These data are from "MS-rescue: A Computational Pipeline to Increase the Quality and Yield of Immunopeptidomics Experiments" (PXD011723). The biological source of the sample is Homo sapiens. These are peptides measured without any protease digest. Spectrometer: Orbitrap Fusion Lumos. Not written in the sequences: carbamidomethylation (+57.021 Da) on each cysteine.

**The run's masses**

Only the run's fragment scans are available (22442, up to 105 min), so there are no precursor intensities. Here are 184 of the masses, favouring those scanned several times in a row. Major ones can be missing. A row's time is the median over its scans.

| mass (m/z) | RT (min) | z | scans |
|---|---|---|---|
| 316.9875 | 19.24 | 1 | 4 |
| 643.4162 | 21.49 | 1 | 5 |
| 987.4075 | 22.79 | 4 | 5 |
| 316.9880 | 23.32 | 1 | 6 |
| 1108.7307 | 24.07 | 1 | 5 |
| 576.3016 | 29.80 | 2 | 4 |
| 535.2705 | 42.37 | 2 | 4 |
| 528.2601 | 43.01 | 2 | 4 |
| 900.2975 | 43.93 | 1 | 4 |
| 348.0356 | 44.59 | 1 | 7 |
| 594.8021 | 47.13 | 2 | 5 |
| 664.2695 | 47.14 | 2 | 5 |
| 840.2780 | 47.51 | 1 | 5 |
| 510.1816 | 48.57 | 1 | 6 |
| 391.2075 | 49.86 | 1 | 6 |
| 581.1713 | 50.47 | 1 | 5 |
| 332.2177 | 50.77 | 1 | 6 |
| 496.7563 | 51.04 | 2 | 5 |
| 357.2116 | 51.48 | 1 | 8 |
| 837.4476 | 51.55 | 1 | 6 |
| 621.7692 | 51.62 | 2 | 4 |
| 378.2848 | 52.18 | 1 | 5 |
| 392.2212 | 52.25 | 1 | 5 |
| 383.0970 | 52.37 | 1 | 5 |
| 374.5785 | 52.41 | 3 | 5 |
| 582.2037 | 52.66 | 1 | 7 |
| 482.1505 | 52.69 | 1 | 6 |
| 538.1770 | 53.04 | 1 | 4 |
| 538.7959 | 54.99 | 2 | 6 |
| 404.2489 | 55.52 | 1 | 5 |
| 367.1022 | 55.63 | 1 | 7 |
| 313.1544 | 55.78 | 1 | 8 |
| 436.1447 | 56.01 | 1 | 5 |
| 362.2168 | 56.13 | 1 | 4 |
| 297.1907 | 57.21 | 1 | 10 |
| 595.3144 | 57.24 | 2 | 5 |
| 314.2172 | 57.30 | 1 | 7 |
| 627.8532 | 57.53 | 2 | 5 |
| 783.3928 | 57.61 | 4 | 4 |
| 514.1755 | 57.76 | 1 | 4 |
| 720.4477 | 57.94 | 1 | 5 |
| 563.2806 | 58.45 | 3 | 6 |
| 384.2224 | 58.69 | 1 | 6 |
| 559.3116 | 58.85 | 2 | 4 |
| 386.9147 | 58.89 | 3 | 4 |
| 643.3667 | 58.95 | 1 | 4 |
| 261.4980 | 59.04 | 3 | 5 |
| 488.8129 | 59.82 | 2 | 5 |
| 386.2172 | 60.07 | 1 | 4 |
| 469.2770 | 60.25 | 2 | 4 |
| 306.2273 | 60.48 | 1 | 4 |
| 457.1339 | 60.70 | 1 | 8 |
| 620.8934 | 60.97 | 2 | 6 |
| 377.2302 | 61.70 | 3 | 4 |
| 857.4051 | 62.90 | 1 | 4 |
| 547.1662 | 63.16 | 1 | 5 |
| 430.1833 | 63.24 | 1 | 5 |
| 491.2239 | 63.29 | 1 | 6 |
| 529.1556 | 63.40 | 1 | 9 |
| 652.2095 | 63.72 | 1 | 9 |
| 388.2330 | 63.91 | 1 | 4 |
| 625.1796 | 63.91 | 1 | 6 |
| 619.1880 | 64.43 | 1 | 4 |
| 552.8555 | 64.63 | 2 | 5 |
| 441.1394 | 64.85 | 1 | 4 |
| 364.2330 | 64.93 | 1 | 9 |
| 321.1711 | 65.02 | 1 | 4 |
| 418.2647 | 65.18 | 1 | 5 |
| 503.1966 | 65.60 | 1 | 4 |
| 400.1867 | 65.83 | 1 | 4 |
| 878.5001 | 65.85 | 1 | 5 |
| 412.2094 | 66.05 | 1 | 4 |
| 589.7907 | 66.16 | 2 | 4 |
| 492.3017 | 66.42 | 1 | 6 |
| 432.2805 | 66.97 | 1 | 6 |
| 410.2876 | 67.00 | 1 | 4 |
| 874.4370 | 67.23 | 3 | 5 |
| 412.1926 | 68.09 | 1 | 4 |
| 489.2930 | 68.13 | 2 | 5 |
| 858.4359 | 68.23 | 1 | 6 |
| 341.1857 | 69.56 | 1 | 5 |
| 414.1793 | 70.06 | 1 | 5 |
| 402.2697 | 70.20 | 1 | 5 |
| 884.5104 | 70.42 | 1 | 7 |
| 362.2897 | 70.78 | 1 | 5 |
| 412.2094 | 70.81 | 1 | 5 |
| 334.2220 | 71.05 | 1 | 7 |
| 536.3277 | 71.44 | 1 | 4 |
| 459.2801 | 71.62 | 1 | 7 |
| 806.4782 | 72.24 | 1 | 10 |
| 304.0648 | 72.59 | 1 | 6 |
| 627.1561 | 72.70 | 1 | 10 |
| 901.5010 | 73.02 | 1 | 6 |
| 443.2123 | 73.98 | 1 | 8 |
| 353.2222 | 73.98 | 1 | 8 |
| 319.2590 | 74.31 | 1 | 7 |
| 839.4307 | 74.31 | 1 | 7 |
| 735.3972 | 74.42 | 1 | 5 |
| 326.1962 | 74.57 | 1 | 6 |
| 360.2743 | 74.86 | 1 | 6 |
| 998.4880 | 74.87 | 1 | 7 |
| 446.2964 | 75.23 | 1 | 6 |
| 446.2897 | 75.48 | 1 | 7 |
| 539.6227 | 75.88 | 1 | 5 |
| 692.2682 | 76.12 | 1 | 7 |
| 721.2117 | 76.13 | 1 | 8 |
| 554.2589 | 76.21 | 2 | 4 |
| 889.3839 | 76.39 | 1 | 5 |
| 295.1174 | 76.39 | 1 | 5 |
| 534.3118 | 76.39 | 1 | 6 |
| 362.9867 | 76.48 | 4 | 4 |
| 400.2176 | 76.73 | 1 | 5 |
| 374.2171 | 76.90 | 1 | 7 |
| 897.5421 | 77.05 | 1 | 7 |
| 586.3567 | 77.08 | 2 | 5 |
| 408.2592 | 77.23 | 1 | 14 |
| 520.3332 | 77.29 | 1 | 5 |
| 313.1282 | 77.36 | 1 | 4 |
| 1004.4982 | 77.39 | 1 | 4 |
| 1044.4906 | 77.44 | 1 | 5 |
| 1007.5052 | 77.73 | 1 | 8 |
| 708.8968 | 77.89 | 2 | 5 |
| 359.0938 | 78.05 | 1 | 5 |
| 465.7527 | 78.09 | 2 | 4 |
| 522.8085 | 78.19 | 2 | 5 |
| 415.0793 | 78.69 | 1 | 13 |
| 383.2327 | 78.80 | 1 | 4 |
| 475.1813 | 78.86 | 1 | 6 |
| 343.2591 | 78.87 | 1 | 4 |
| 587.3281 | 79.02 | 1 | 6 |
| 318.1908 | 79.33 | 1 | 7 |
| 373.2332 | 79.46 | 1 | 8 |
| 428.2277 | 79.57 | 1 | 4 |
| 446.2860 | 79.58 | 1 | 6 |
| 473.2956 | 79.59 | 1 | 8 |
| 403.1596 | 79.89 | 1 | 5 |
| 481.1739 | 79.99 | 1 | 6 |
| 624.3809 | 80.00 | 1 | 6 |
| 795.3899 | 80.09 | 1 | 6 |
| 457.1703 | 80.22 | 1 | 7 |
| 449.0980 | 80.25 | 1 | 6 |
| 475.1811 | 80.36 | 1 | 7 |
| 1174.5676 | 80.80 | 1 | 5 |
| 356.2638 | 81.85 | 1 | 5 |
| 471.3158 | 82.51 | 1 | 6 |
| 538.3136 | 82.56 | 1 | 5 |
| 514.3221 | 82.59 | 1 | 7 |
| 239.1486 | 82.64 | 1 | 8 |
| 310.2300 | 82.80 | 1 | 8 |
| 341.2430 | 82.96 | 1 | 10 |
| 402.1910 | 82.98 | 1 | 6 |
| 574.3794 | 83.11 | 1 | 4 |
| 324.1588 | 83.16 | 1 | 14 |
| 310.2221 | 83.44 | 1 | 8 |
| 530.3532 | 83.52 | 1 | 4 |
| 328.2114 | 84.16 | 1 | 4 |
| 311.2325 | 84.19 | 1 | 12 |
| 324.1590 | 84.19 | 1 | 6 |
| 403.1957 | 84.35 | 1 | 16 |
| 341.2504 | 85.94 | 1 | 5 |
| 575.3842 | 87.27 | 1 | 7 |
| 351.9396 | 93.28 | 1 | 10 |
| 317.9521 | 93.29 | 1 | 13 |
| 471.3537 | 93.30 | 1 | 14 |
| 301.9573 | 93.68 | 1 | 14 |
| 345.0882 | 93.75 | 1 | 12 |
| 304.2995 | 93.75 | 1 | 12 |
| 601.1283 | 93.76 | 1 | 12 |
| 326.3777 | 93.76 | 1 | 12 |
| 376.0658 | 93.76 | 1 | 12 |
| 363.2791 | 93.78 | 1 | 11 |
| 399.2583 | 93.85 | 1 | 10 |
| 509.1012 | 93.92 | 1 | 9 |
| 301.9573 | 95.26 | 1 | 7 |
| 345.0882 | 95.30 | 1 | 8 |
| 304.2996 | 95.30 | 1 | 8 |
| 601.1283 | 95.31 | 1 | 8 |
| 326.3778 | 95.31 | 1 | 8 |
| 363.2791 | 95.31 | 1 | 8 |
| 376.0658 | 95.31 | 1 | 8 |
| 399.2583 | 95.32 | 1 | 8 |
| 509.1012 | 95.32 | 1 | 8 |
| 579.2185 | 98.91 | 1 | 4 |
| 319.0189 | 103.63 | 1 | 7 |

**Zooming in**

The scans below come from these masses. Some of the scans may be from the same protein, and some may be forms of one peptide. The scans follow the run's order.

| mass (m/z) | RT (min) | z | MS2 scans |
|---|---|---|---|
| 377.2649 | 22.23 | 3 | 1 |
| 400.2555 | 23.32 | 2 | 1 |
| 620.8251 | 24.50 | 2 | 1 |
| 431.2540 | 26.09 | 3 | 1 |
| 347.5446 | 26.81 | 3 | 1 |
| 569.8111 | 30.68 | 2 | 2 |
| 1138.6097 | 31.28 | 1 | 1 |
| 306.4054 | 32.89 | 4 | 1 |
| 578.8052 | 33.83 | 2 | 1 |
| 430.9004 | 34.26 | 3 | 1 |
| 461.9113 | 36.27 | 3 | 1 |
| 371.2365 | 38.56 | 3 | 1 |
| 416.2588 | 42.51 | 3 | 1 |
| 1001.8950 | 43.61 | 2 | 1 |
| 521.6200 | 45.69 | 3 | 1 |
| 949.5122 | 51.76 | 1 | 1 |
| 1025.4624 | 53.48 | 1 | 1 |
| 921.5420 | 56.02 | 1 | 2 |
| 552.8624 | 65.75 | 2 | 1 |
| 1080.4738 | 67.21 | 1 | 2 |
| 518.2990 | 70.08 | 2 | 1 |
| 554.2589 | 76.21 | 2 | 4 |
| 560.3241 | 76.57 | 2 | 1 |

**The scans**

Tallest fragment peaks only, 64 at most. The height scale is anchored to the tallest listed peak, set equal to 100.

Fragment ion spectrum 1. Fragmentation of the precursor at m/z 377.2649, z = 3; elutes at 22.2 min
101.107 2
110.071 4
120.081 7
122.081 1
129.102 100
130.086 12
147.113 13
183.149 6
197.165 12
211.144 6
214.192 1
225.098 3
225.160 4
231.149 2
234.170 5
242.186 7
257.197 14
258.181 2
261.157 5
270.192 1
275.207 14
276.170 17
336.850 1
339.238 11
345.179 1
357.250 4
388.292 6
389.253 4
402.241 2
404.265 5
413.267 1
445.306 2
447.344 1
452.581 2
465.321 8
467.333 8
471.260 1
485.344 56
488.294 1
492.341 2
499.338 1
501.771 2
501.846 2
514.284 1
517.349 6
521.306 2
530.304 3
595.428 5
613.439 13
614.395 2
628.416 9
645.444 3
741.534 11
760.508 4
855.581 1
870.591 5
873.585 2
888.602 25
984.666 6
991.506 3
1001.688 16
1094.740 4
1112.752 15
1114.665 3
First choice: KIFKKPLKK (confidence 99%)
Assignments:
* 101.11 = a1
* 120.08 = immonium F
* 129.10 = y1-H2O
* 130.09 = y1-NH3
* 147.11 = y1
* 183.15 = int. PL-CO
* 211.14 = int. PL
* 214.19 = a2
* 225.16 = b2-NH3
* 242.19 = b2
* 257.20 = y2-H2O
* 258.18 = y2-NH3
* 261.16 = int. IF
* 275.21 = y2
* 276.17 = int. FK
* 339.24 = int. KPL
* 388.29 = y3
* 389.25 = b3
* 404.27 = int. FKK
* 467.33 = y4-H2O
* 485.34 = y4
* 492.34 = b8++
* 499.34 = b4-H2O
* 517.35 = b4
* 613.44 = y5
* 628.42 = b5-NH3
* 645.44 = b5
* 741.53 = y6
* 855.58 = b7
* 888.60 = y7
* 984.67 = y8-NH3
* 1001.69 = y8

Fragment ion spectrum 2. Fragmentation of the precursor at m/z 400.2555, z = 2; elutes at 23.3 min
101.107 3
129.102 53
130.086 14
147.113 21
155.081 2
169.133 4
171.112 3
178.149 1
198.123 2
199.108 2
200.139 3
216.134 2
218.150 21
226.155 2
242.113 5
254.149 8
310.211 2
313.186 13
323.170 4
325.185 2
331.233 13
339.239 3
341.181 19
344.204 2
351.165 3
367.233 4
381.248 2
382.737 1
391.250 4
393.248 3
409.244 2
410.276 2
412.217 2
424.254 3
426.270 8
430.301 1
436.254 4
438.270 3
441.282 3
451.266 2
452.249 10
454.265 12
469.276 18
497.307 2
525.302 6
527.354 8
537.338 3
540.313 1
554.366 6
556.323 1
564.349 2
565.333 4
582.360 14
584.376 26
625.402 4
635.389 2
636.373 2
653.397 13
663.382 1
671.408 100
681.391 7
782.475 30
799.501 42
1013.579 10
First choice: KSGPVIAK (confidence 99%)
Assignments:
* 101.11 = a1
* 129.10 = y1-H2O
* 130.09 = y1-NH3
* 147.11 = y1
* 155.08 = int. GP
* 198.12 = b2-H2O
* 199.11 = b2-NH3
* 200.14 = y2-H2O
* 216.13 = b2
* 218.15 = y2
* 242.11 = int. SGP
* 254.15 = int. GPV
* 310.21 = int. PVI
* 331.23 = y3
* 341.18 = int. SGPV
* 367.23 = int. GPVI
* 381.25 = int. PVIA
* 391.25 = parent-H2O++
* 430.30 = y4
* 441.28 = a5
* 451.27 = b5-H2O
* 452.25 = b5-NH3
* 469.28 = b5
* 527.35 = y5
* 554.37 = a6
* 564.35 = b6-H2O
* 565.33 = b6-NH3
* 582.36 = b6
* 584.38 = y6
* 625.40 = a7
* 635.39 = b7-H2O
* 636.37 = b7-NH3
* 653.40 = b7
* 671.41 = y7
* 799.50 = parent

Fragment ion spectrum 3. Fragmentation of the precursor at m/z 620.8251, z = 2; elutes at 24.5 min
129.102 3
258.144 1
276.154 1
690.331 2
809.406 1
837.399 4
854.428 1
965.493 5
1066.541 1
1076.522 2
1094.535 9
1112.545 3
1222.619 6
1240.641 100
First choice: RAYNGQFKEK (confidence 90%)
Assignments:
* 129.10 = y1-H2O
* 258.14 = y2-H2O
* 276.15 = y2
* 690.33 = b6
* 809.41 = a7
* 837.40 = b7
* 965.49 = b8
* 1066.54 = a9
* 1076.52 = b9-H2O
* 1094.54 = b9
* 1240.64 = parent

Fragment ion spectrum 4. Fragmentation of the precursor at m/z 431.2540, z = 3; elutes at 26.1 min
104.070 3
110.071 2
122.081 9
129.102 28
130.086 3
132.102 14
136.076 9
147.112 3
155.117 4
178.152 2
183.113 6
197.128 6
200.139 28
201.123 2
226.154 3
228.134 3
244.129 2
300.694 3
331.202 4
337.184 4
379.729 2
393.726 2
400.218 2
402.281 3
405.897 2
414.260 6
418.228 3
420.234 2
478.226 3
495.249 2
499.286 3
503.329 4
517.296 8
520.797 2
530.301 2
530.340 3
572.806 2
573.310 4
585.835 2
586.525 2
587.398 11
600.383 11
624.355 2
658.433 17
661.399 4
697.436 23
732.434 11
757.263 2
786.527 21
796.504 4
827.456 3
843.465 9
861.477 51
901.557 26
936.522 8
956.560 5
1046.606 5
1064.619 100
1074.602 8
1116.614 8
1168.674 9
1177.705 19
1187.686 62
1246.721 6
First choice: NLYDKAGKVRK (confidence 99%)
Assignments:
* 129.10 = y1-H2O
* 130.09 = y1-NH3
* 136.08 = immonium Y
* 147.11 = y1
* 200.14 = a2
* 228.13 = b2
* 402.28 = y3
* 478.23 = int. YDKA
* 587.40 = y5
* 658.43 = y6
* 786.53 = y7
* 901.56 = y8
* 1046.61 = y9-H2O
* 1064.62 = y9
* 1177.71 = y10

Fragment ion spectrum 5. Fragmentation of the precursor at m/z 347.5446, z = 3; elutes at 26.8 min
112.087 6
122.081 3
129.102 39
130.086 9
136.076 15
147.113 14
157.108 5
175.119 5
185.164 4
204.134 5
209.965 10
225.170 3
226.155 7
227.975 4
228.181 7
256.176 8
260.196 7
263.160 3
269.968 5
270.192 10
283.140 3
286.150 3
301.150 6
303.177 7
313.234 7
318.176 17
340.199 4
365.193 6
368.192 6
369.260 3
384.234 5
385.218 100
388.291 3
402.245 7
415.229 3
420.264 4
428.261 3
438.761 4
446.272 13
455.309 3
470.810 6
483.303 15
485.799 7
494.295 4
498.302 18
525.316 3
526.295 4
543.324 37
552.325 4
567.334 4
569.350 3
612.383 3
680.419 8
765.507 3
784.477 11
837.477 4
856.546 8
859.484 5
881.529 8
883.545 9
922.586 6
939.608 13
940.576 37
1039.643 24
First choice: RIDIPKNGK (confidence 99%)
Assignments:
* 112.09 = immonium R-NH3
* 129.10 = y1-H2O
* 130.09 = y1-NH3
* 147.11 = y1
* 204.13 = y2
* 270.19 = b2
* 301.15 = y3-NH3
* 318.18 = y3
* 340.20 = int. PKN
* 368.19 = b3-NH3
* 385.22 = b3
* 428.26 = y4-H2O
* 446.27 = y4
* 498.30 = b4
* 526.30 = y5-NH3
* 543.32 = y5
Likely co-fragmented peptide: VIRNPAKLK, 3+, precursor 346.90. Ions: y2 260.20, b3 369.26, y3 388.29, b4 483.30, y8 939.61

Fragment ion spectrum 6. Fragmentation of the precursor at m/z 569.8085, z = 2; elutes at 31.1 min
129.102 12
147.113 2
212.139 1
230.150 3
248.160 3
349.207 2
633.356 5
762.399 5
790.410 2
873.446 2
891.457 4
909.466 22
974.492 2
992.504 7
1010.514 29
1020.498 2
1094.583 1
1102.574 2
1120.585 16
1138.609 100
First choice: KTFEGNLTTK (confidence 99%)
Assignments:
* 129.10 = y1-H2O
* 147.11 = y1
* 212.14 = b2-H2O
* 230.15 = b2
* 248.16 = y2
* 349.21 = y3
* 633.36 = y6
* 762.40 = y7
* 790.41 = b7
* 873.45 = b8-H2O
* 891.46 = b8
* 909.47 = y8
* 974.49 = b9-H2O
* 992.50 = b9
* 1010.51 = y9
* 1138.61 = parent

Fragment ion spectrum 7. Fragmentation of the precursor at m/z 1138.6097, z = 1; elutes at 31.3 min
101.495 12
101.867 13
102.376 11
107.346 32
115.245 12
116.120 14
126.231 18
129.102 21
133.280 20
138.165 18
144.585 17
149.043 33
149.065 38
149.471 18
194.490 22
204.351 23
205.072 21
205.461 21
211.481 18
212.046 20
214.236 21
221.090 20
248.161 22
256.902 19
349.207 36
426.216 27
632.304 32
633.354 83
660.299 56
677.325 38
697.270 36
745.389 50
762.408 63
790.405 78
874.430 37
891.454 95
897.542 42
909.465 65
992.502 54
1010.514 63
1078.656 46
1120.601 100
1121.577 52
Same neutral mass as scan 6, at another charge and at about the same time. The peaks in common include scan 6's b7, b8, b9, y2, y3, y6, y8 and y9.
First choice: KTFEGNLTTK (confidence 99%)
Assignments:
* 129.10 = y1-H2O
* 248.16 = y2
* 349.21 = y3
* 633.35 = y6
* 660.30 = b6-NH3
* 677.33 = b6
* 762.41 = a7
* 790.41 = b7
* 874.43 = b8-NH3
* 891.45 = b8
* 909.47 = y8
* 992.50 = b9
* 1010.51 = y9
* 1120.60 = parent-H2O
* 1121.58 = parent-NH3

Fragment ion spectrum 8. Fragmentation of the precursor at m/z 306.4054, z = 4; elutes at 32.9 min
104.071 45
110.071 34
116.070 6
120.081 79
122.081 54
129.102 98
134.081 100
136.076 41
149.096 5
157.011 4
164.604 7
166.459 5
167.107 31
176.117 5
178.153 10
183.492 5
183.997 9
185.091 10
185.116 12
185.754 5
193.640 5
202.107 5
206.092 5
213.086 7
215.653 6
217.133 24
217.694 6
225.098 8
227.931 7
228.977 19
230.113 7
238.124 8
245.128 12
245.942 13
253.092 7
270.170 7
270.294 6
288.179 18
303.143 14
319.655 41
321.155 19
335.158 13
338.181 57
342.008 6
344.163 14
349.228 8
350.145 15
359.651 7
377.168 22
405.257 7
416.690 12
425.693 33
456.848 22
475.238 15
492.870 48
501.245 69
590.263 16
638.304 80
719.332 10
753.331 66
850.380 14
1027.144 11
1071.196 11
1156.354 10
First choice: PFKPDHYRY (confidence 99%)
Assignments:
* 110.07 = immonium H
* 120.08 = immonium F
* 136.08 = immonium Y
* 185.09 = int. PD-CO
* 213.09 = int. PD
* 217.13 = a2
* 225.10 = int. DH-CO
* 245.13 = b2
* 253.09 = int. DH
* 319.66 = y4++
* 321.16 = y2-NH3
* 338.18 = y2
* 350.15 = int. PDH
* 377.17 = y5++
* 416.69 = y6-H2O++
* 425.69 = y6++
* 501.25 = y3
* 638.30 = y4
* 753.33 = y5
* 850.38 = y6

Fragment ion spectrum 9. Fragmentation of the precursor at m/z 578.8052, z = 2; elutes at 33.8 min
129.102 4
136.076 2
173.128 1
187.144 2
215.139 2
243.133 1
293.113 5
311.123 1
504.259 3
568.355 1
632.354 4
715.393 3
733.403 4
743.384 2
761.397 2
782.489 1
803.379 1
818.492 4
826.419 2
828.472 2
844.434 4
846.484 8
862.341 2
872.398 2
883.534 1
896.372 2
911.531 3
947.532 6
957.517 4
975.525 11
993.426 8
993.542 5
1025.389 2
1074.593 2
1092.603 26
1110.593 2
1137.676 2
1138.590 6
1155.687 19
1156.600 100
First choice: RTM(ox)VKTLEY (confidence 99%)
Assignments:
* 136.08 = immonium Y
* 293.11 = y2-H2O
* 311.12 = y2
* 504.26 = b4
* 568.36 = b5-CH4SO
* 632.35 = b5
* 715.39 = b6-H2O
* 733.40 = b6
* 782.49 = b7-CH4SO
* 818.49 = a7
* 828.47 = b7-H2O
* 846.48 = b7
* 911.53 = b8-CH4SO
* 947.53 = a8
* 957.52 = b8-H2O
* 975.53 = b8
* 1156.60 = parent

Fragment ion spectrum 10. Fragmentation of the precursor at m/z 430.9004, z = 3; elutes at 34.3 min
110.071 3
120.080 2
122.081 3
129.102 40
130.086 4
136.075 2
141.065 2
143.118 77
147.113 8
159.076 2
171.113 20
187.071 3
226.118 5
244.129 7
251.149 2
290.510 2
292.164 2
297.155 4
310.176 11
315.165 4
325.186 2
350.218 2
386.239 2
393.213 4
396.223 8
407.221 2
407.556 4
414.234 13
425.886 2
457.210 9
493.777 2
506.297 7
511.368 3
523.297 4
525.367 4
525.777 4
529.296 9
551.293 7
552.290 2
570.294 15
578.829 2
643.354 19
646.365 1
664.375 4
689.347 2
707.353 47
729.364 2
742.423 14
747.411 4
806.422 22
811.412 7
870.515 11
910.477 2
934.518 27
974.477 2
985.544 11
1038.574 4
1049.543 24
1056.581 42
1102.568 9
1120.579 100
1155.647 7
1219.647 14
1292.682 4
First choice: AVADKVHLM(ox)YK (confidence 99%)
Assignments:
* 110.07 = immonium H
* 129.10 = y1-H2O
* 130.09 = y1-NH3
* 136.08 = immonium Y
* 143.12 = a2
* 147.11 = y1
* 159.08 = int. AD-CO
* 171.11 = b2
* 187.07 = int. AD
* 244.13 = int. DK
* 251.15 = int. HL
* 292.16 = y2-H2O
* 310.18 = y2
* 315.17 = int. ADK
* 350.22 = int. VHL
* 393.21 = y3-CH4SO
* 407.22 = y10+++
* 414.23 = int. VADK
* 457.21 = y3
* 506.30 = y4-CH4SO
* 570.29 = y4
* 643.35 = y5-CH4SO
* 707.35 = y5
* 742.42 = y6-CH4SO
* 806.42 = y6
* 870.52 = y7-CH4SO
* 934.52 = y7
* 985.54 = y8-CH4SO
* 1049.54 = y8
* 1056.58 = y9-CH4SO
* 1102.57 = y9-H2O
* 1120.58 = y9
* 1155.65 = y10-CH4SO
* 1219.65 = y10

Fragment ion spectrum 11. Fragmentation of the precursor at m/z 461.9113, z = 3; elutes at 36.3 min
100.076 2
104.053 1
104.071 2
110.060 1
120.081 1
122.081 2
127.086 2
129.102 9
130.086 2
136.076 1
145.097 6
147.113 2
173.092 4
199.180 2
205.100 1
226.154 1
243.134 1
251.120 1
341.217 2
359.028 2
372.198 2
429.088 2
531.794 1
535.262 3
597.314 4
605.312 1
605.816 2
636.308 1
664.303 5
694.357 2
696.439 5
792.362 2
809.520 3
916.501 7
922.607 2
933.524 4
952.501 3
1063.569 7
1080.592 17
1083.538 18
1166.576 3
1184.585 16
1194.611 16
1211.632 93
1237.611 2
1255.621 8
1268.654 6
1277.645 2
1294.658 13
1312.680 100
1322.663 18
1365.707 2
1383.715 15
First choice: ATMFPRREFTK (confidence 99%)
Assignments:
* 104.05 = immonium M
* 120.08 = immonium F
* 129.10 = y1-H2O
* 130.09 = y1-NH3
* 145.10 = a2
* 147.11 = y1
* 173.09 = b2
* 531.79 = y8-H2O++
* 597.31 = y9-H2O++
* 916.50 = y7-NH3
* 933.52 = y7
* 1063.57 = y8-NH3
* 1080.59 = y8
* 1194.61 = y9-NH3
* 1211.63 = y9
* 1237.61 = b10
* 1294.66 = y10-H2O
* 1312.68 = y10
* 1383.72 = parent

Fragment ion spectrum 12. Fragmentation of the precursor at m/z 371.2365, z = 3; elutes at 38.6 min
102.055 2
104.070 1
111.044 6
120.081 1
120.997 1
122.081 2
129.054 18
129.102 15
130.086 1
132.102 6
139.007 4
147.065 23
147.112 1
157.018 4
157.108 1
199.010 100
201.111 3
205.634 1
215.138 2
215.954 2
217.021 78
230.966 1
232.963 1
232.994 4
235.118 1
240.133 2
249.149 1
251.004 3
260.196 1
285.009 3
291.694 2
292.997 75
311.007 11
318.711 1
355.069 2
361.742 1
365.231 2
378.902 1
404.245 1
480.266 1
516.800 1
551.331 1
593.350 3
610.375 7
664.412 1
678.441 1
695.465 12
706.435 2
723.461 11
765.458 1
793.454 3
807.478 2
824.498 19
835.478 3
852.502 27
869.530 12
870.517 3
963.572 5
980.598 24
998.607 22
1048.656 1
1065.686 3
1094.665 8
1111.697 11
First choice: RPRSLLEKL (confidence 99%)
Assignments:
* 102.06 = immonium E
* 132.10 = y1
* 205.63 = b3++
* 249.15 = b4++
* 260.20 = y2
* 365.23 = parent-H2O+++
* 480.27 = b4-NH3
* 593.35 = b5-NH3
* 610.38 = b5
* 695.47 = a6
* 706.44 = b6-NH3
* 723.46 = b6
* 835.48 = b7-NH3
* 852.50 = b7
* 963.57 = b8-NH3
* 980.60 = b8
* 1111.70 = parent

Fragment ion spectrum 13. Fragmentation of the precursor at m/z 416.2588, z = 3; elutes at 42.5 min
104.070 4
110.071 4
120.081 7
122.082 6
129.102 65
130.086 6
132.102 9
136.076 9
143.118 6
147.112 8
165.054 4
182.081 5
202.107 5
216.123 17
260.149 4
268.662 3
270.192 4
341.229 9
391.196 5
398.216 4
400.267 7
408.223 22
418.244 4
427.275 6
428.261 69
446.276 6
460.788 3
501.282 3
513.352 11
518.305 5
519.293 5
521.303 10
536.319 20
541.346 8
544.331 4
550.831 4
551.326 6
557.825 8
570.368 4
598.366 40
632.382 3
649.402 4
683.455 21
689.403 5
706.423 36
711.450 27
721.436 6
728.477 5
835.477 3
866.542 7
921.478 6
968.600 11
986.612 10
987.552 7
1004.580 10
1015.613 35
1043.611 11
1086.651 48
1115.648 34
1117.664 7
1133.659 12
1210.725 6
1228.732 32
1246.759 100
First choice: RLASLGLKFNK (confidence 99%)
Assignments:
* 120.08 = immonium F
* 129.10 = y1-H2O
* 130.09 = y1-NH3
* 147.11 = y1
* 260.15 = y4-NH3++
* 268.66 = y4++
* 270.19 = b2
* 341.23 = b3
* 391.20 = y3-NH3
* 400.27 = a4
* 408.22 = y3
* 428.26 = b4
* 446.28 = int. GLKF
* 513.35 = a5
* 518.31 = y4-H2O
* 519.29 = y4-NH3
* 536.32 = y4
* 541.35 = b5
* 550.83 = b10++
* 570.37 = a6
* 598.37 = b6
* 632.38 = y5-NH3
* 649.40 = y5
* 683.46 = a7
* 689.40 = y6-NH3
* 706.42 = y6
* 711.45 = b7
* 968.60 = b9-H2O
* 986.61 = b9
* 1246.76 = parent

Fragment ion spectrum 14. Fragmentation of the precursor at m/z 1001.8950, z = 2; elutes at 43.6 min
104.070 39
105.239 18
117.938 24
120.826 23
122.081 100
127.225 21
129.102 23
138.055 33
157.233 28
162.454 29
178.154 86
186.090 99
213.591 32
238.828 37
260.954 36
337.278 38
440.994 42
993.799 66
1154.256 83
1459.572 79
First choice: unassigned

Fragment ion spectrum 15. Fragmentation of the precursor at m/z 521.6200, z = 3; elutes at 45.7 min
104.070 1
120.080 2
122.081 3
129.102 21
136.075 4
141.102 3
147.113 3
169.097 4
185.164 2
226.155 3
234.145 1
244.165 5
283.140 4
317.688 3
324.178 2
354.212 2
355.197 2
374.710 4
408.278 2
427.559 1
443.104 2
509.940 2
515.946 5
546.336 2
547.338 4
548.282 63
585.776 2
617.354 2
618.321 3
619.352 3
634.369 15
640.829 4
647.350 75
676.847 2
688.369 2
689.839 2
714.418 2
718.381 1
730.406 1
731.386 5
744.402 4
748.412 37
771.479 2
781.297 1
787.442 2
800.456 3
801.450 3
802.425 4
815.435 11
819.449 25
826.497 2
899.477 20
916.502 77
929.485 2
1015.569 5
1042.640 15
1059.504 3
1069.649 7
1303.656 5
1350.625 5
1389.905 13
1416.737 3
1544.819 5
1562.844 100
First choice: RLYDVPANSMRLK (confidence 99%)
Assignments:
* 129.10 = y1-H2O
* 136.08 = immonium Y
* 141.10 = int. PA-CO
* 147.11 = y1
* 169.10 = int. PA
* 283.14 = int. PAN
* 317.69 = y5++
* 324.18 = b5++
* 374.71 = y6++
* 515.95 = parent-NH3+++
* 547.34 = y4
* 548.28 = b4
* 619.35 = a5
* 634.37 = y5
* 647.35 = b5
* 730.41 = y6-H2O
* 731.39 = y6-NH3
* 744.40 = b6
* 748.41 = y6
* 787.44 = a7
* 802.43 = y7-NH3
* 815.44 = b7
* 819.45 = y7
* 899.48 = y8-NH3
* 916.50 = y8
* 929.49 = b8
* 1015.57 = y9
* 1303.66 = b11
* 1416.74 = b12
* 1562.84 = parent

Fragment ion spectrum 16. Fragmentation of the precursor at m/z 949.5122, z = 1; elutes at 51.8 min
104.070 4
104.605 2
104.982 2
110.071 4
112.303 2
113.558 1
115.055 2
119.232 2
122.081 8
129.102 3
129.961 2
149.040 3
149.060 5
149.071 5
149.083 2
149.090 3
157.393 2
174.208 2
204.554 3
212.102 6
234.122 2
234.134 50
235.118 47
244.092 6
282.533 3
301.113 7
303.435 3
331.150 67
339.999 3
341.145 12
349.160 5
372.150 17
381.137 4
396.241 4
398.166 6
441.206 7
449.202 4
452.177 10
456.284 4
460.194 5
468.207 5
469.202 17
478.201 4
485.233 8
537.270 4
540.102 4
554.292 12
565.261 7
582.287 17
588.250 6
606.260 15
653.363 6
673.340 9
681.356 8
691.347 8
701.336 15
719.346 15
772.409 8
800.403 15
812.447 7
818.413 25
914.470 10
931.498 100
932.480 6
First choice: HPNEGALVL (confidence 99%)
Assignments:
* 110.07 = immonium H
* 212.10 = int. PN
* 235.12 = b2
* 244.09 = int. NE
* 301.11 = int. NEG
* 341.15 = int. PNE
* 349.16 = b3
* 372.15 = int. NEGA
* 398.17 = int. PNEG
* 460.19 = b4-H2O
* 469.20 = int. PNEGA
* 478.20 = b4
* 582.29 = int. PNEGAL
* 588.25 = b6-H2O
* 606.26 = b6
* 691.35 = a7
* 701.34 = b7-H2O
* 719.35 = b7
* 800.40 = b8-H2O
* 812.45 = y8
* 818.41 = b8
* 931.50 = parent-H2O
* 932.48 = parent-NH3

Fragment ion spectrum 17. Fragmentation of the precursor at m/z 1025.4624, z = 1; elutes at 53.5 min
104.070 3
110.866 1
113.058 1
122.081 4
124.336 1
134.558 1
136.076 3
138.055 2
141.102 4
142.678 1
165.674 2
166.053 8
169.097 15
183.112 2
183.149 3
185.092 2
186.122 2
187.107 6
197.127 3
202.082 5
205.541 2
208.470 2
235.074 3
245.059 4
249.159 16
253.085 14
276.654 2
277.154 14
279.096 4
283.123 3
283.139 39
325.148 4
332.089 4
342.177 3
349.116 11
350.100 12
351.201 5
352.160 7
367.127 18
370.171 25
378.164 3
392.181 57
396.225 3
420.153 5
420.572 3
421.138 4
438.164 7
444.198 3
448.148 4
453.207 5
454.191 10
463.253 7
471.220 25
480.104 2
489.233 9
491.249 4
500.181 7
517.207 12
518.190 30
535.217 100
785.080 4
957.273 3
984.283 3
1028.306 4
First choice: LYDVPANSM(ox) (confidence 99%)
Assignments:
* 136.08 = immonium Y
* 141.10 = int. PA-CO
* 166.05 = y1
* 169.10 = int. PA
* 197.13 = int. VP
* 202.08 = int. NS
* 235.07 = y2-H2O
* 249.16 = a2
* 253.09 = y2
* 277.15 = b2
* 279.10 = int. YD
* 283.14 = int. PAN
* 349.12 = y3-H2O
* 367.13 = y3
* 370.17 = int. PANS
* 378.16 = int. YDV
* 392.18 = b3
* 420.15 = y4-H2O
* 421.14 = y4-NH3
* 438.16 = y4
* 463.25 = a4
* 471.22 = y5-CH4SO
* 491.25 = b4
* 517.21 = y5-H2O
* 518.19 = y5-NH3
* 535.22 = y5

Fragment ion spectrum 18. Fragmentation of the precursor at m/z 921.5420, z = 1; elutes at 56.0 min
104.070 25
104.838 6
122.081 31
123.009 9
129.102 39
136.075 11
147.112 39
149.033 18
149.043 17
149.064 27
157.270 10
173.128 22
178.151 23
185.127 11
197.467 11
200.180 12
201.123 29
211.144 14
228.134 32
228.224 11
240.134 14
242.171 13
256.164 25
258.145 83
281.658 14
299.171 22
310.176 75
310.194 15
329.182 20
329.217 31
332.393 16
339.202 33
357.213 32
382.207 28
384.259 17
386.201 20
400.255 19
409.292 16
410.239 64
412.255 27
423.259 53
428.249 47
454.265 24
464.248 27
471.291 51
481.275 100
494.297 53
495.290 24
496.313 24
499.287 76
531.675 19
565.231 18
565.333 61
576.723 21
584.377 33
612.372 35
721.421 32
First choice: SLGVAALYK (confidence 99%)
Assignments:
* 129.10 = y1-H2O
* 136.08 = immonium Y
* 147.11 = y1
* 173.13 = a2
* 185.13 = int. AL
* 201.12 = b2
* 228.13 = int. GVA
* 256.16 = int. AAL
* 258.15 = b3
* 299.17 = int. GVAA
* 310.18 = y2
* 329.22 = a4
* 339.20 = b4-H2O
* 357.21 = b4
* 400.26 = a5
* 410.24 = b5-H2O
* 423.26 = y3
* 428.25 = b5
* 471.29 = a6
* 481.28 = b6-H2O
* 494.30 = y4
* 499.29 = b6
* 565.33 = y5
* 584.38 = a7
* 612.37 = b7
* 721.42 = y7

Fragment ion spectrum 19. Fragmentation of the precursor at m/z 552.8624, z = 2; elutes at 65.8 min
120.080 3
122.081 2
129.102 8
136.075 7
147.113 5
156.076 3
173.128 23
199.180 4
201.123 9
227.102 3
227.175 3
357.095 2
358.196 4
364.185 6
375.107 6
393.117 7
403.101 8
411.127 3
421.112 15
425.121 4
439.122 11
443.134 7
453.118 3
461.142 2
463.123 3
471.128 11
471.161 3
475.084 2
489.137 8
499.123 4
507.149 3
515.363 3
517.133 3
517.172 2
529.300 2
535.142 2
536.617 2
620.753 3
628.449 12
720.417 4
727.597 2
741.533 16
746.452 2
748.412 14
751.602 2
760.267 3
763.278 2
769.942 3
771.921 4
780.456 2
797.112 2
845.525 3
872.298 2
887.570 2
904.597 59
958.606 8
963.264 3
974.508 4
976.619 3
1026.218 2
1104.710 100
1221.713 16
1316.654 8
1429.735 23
First choice: SLYLLRVLK (confidence 99%)
Assignments:
* 129.10 = y1-H2O
* 136.08 = immonium Y
* 147.11 = y1
* 173.13 = a2
* 201.12 = b2
* 364.19 = b3
* 515.36 = y4
* 628.45 = y5
* 741.53 = y6
* 746.45 = b6
* 845.53 = b7
* 887.57 = y7-NH3
* 904.60 = y7
* 958.61 = b8
* 1104.71 = parent

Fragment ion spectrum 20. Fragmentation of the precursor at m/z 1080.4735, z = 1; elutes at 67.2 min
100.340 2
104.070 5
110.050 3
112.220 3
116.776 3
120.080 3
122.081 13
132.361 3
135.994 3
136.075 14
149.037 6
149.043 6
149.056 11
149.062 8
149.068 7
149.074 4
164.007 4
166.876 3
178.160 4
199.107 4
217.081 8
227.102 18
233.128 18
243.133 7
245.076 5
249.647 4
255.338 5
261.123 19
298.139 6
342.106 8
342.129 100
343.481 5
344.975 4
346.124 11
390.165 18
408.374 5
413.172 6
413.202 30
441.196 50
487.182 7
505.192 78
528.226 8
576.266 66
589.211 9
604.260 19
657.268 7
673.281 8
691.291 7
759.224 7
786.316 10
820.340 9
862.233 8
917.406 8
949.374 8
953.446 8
First choice: YPEDVSEEL (confidence 99%)
Assignments:
* 136.08 = immonium Y
* 233.13 = a2
* 243.13 = y2-H2O
* 261.12 = b2
* 342.13 = int. PED
* 346.12 = int. SEE
* 390.17 = b3
* 441.20 = int. PEDV
* 487.18 = b4-H2O
* 505.19 = b4
* 528.23 = int. PEDVS
* 576.27 = a5
* 604.26 = b5
* 657.27 = int. PEDVSE
* 673.28 = b6-H2O
* 691.29 = b6
* 820.34 = b7
* 917.41 = y8
* 949.37 = b8

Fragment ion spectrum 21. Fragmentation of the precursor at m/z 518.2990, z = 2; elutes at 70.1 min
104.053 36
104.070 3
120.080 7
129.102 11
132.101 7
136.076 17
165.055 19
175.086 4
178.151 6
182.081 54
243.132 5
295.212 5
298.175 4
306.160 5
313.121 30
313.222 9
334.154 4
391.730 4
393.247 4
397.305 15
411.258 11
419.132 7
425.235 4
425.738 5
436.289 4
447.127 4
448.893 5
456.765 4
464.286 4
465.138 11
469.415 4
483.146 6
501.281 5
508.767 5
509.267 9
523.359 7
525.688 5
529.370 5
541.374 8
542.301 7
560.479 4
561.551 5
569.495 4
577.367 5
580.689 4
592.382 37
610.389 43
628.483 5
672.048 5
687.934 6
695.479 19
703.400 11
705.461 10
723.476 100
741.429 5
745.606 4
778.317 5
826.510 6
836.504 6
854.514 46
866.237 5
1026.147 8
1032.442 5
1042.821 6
First choice: KLAPISIMY (confidence 99%)
Assignments:
* 104.05 = immonium M
* 136.08 = immonium Y
* 182.08 = y1
* 295.21 = b3-H2O
* 298.18 = int. PIS
* 313.12 = y2
* 313.22 = b3
* 393.25 = b4-NH3
* 411.26 = int. PISI
* 523.36 = b5
* 542.30 = int. PISIM
* 592.38 = b6-H2O
* 610.39 = b6
* 695.48 = a7
* 705.46 = b7-H2O
* 723.48 = b7
* 836.50 = b8-H2O
* 854.51 = b8

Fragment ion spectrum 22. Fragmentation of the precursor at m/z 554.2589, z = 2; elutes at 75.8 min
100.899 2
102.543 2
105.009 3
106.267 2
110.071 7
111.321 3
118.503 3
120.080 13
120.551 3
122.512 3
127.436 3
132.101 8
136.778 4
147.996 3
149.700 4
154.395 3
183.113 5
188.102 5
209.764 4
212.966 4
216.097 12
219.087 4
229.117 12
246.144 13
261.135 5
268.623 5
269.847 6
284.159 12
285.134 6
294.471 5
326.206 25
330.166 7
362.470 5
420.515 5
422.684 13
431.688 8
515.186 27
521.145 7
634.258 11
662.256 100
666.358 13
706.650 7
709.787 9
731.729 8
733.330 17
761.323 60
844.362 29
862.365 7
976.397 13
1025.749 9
First choice: HFDDFVTNL (confidence 99%)
Assignments:
* 110.07 = immonium H
* 120.08 = immonium F
* 132.10 = y1
* 188.10 = int. TN-CO
* 216.10 = int. TN
* 229.12 = y2-NH3
* 246.14 = y2
* 285.13 = b2
* 330.17 = y3-NH3
* 422.68 = b7-H2O++
* 431.69 = b7++
* 515.19 = b4
* 634.26 = a5
* 662.26 = b5
* 733.33 = a6
* 761.32 = b6
* 844.36 = b7-H2O
* 862.37 = b7

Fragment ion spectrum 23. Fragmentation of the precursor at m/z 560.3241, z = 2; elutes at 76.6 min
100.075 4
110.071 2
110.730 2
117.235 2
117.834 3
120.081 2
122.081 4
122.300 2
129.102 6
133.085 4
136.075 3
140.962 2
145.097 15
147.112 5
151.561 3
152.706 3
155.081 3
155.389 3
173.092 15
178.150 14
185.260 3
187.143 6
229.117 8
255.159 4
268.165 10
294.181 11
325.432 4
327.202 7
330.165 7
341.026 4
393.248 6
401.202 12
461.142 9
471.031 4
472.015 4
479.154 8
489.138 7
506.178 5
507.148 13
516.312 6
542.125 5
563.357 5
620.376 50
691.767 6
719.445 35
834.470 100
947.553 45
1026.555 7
First choice: ATLDVGGLVFK (confidence 99%)
Assignments:
* 120.08 = immonium F
* 129.10 = y1-H2O
* 145.10 = a2
* 147.11 = y1
* 155.08 = b2-H2O
* 173.09 = b2
* 229.12 = int. LD
* 268.17 = b3-H2O
* 294.18 = y2
* 327.20 = int. VGGL
* 330.17 = int. TLD
* 393.25 = y3
* 401.20 = b4
* 563.36 = y5
* 620.38 = y6
* 719.45 = y7
* 834.47 = y8
* 947.55 = y9

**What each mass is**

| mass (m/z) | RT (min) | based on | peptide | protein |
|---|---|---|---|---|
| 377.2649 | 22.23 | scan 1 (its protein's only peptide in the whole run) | KIFKKPLKK | STIM1 (rests on one peptide) |
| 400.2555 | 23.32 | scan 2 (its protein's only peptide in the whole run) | KSGPVIAK | FNBP4 (rests on one peptide) |
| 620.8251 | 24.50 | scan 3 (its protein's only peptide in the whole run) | RAYNGQFKEK | ATP8B3 (rests on one peptide) |
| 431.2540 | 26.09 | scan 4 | NLYDKAGKVRK | STT3B |
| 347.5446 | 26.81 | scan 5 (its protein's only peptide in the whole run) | RIDIPKNGK | SIN3B (rests on one peptide) |
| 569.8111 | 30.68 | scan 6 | KTFEGNLTTK | PRPF8 |
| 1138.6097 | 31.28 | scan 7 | KTFEGNLTTK | PRPF8 |
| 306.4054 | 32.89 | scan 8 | PFKPDHYRY | AHCY |
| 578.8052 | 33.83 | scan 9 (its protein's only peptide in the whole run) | RTM(ox)VKTLEY | VPS35L (rests on one peptide) |
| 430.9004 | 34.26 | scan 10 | AVADKVHLM(ox)YK | TRIM25 |
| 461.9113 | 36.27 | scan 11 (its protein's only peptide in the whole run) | ATMFPRREFTK | UBXN4 (rests on one peptide) |
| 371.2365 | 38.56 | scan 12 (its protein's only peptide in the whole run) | RPRSLLEKL | ALKBH1 (rests on one peptide) |
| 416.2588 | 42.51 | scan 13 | RLASLGLKFNK | PGAM5 |
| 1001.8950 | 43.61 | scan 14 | unassigned | - |
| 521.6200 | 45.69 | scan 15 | RLYDVPANSMRLK | BUB3 |
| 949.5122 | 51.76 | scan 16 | HPNEGALVL | PACS1 |
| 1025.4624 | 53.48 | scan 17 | LYDVPANSM(ox) | BUB3 |
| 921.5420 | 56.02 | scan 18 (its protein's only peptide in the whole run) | SLGVAALYK | COX6C (rests on one peptide) |
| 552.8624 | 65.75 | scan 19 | SLYLLRVLK | MYBBP1A |
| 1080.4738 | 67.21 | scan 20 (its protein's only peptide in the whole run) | YPEDVSEEL | MSN (rests on one peptide) |
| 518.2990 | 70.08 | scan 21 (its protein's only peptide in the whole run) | KLAPISIMY | MT-ND2 (rests on one peptide) |
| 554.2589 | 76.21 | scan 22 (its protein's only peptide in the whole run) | HFDDFVTNL | SOAT1 (rests on one peptide) |
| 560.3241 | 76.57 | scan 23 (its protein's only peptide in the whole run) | ATLDVGGLVFK | ZBTB48 (rests on one peptide) |

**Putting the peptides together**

- Scans 15 and 17: 2 peptides of Mitotic checkpoint protein BUB3 (BUB3, O43684). These scans cover residues 40-52 of its 328 residues.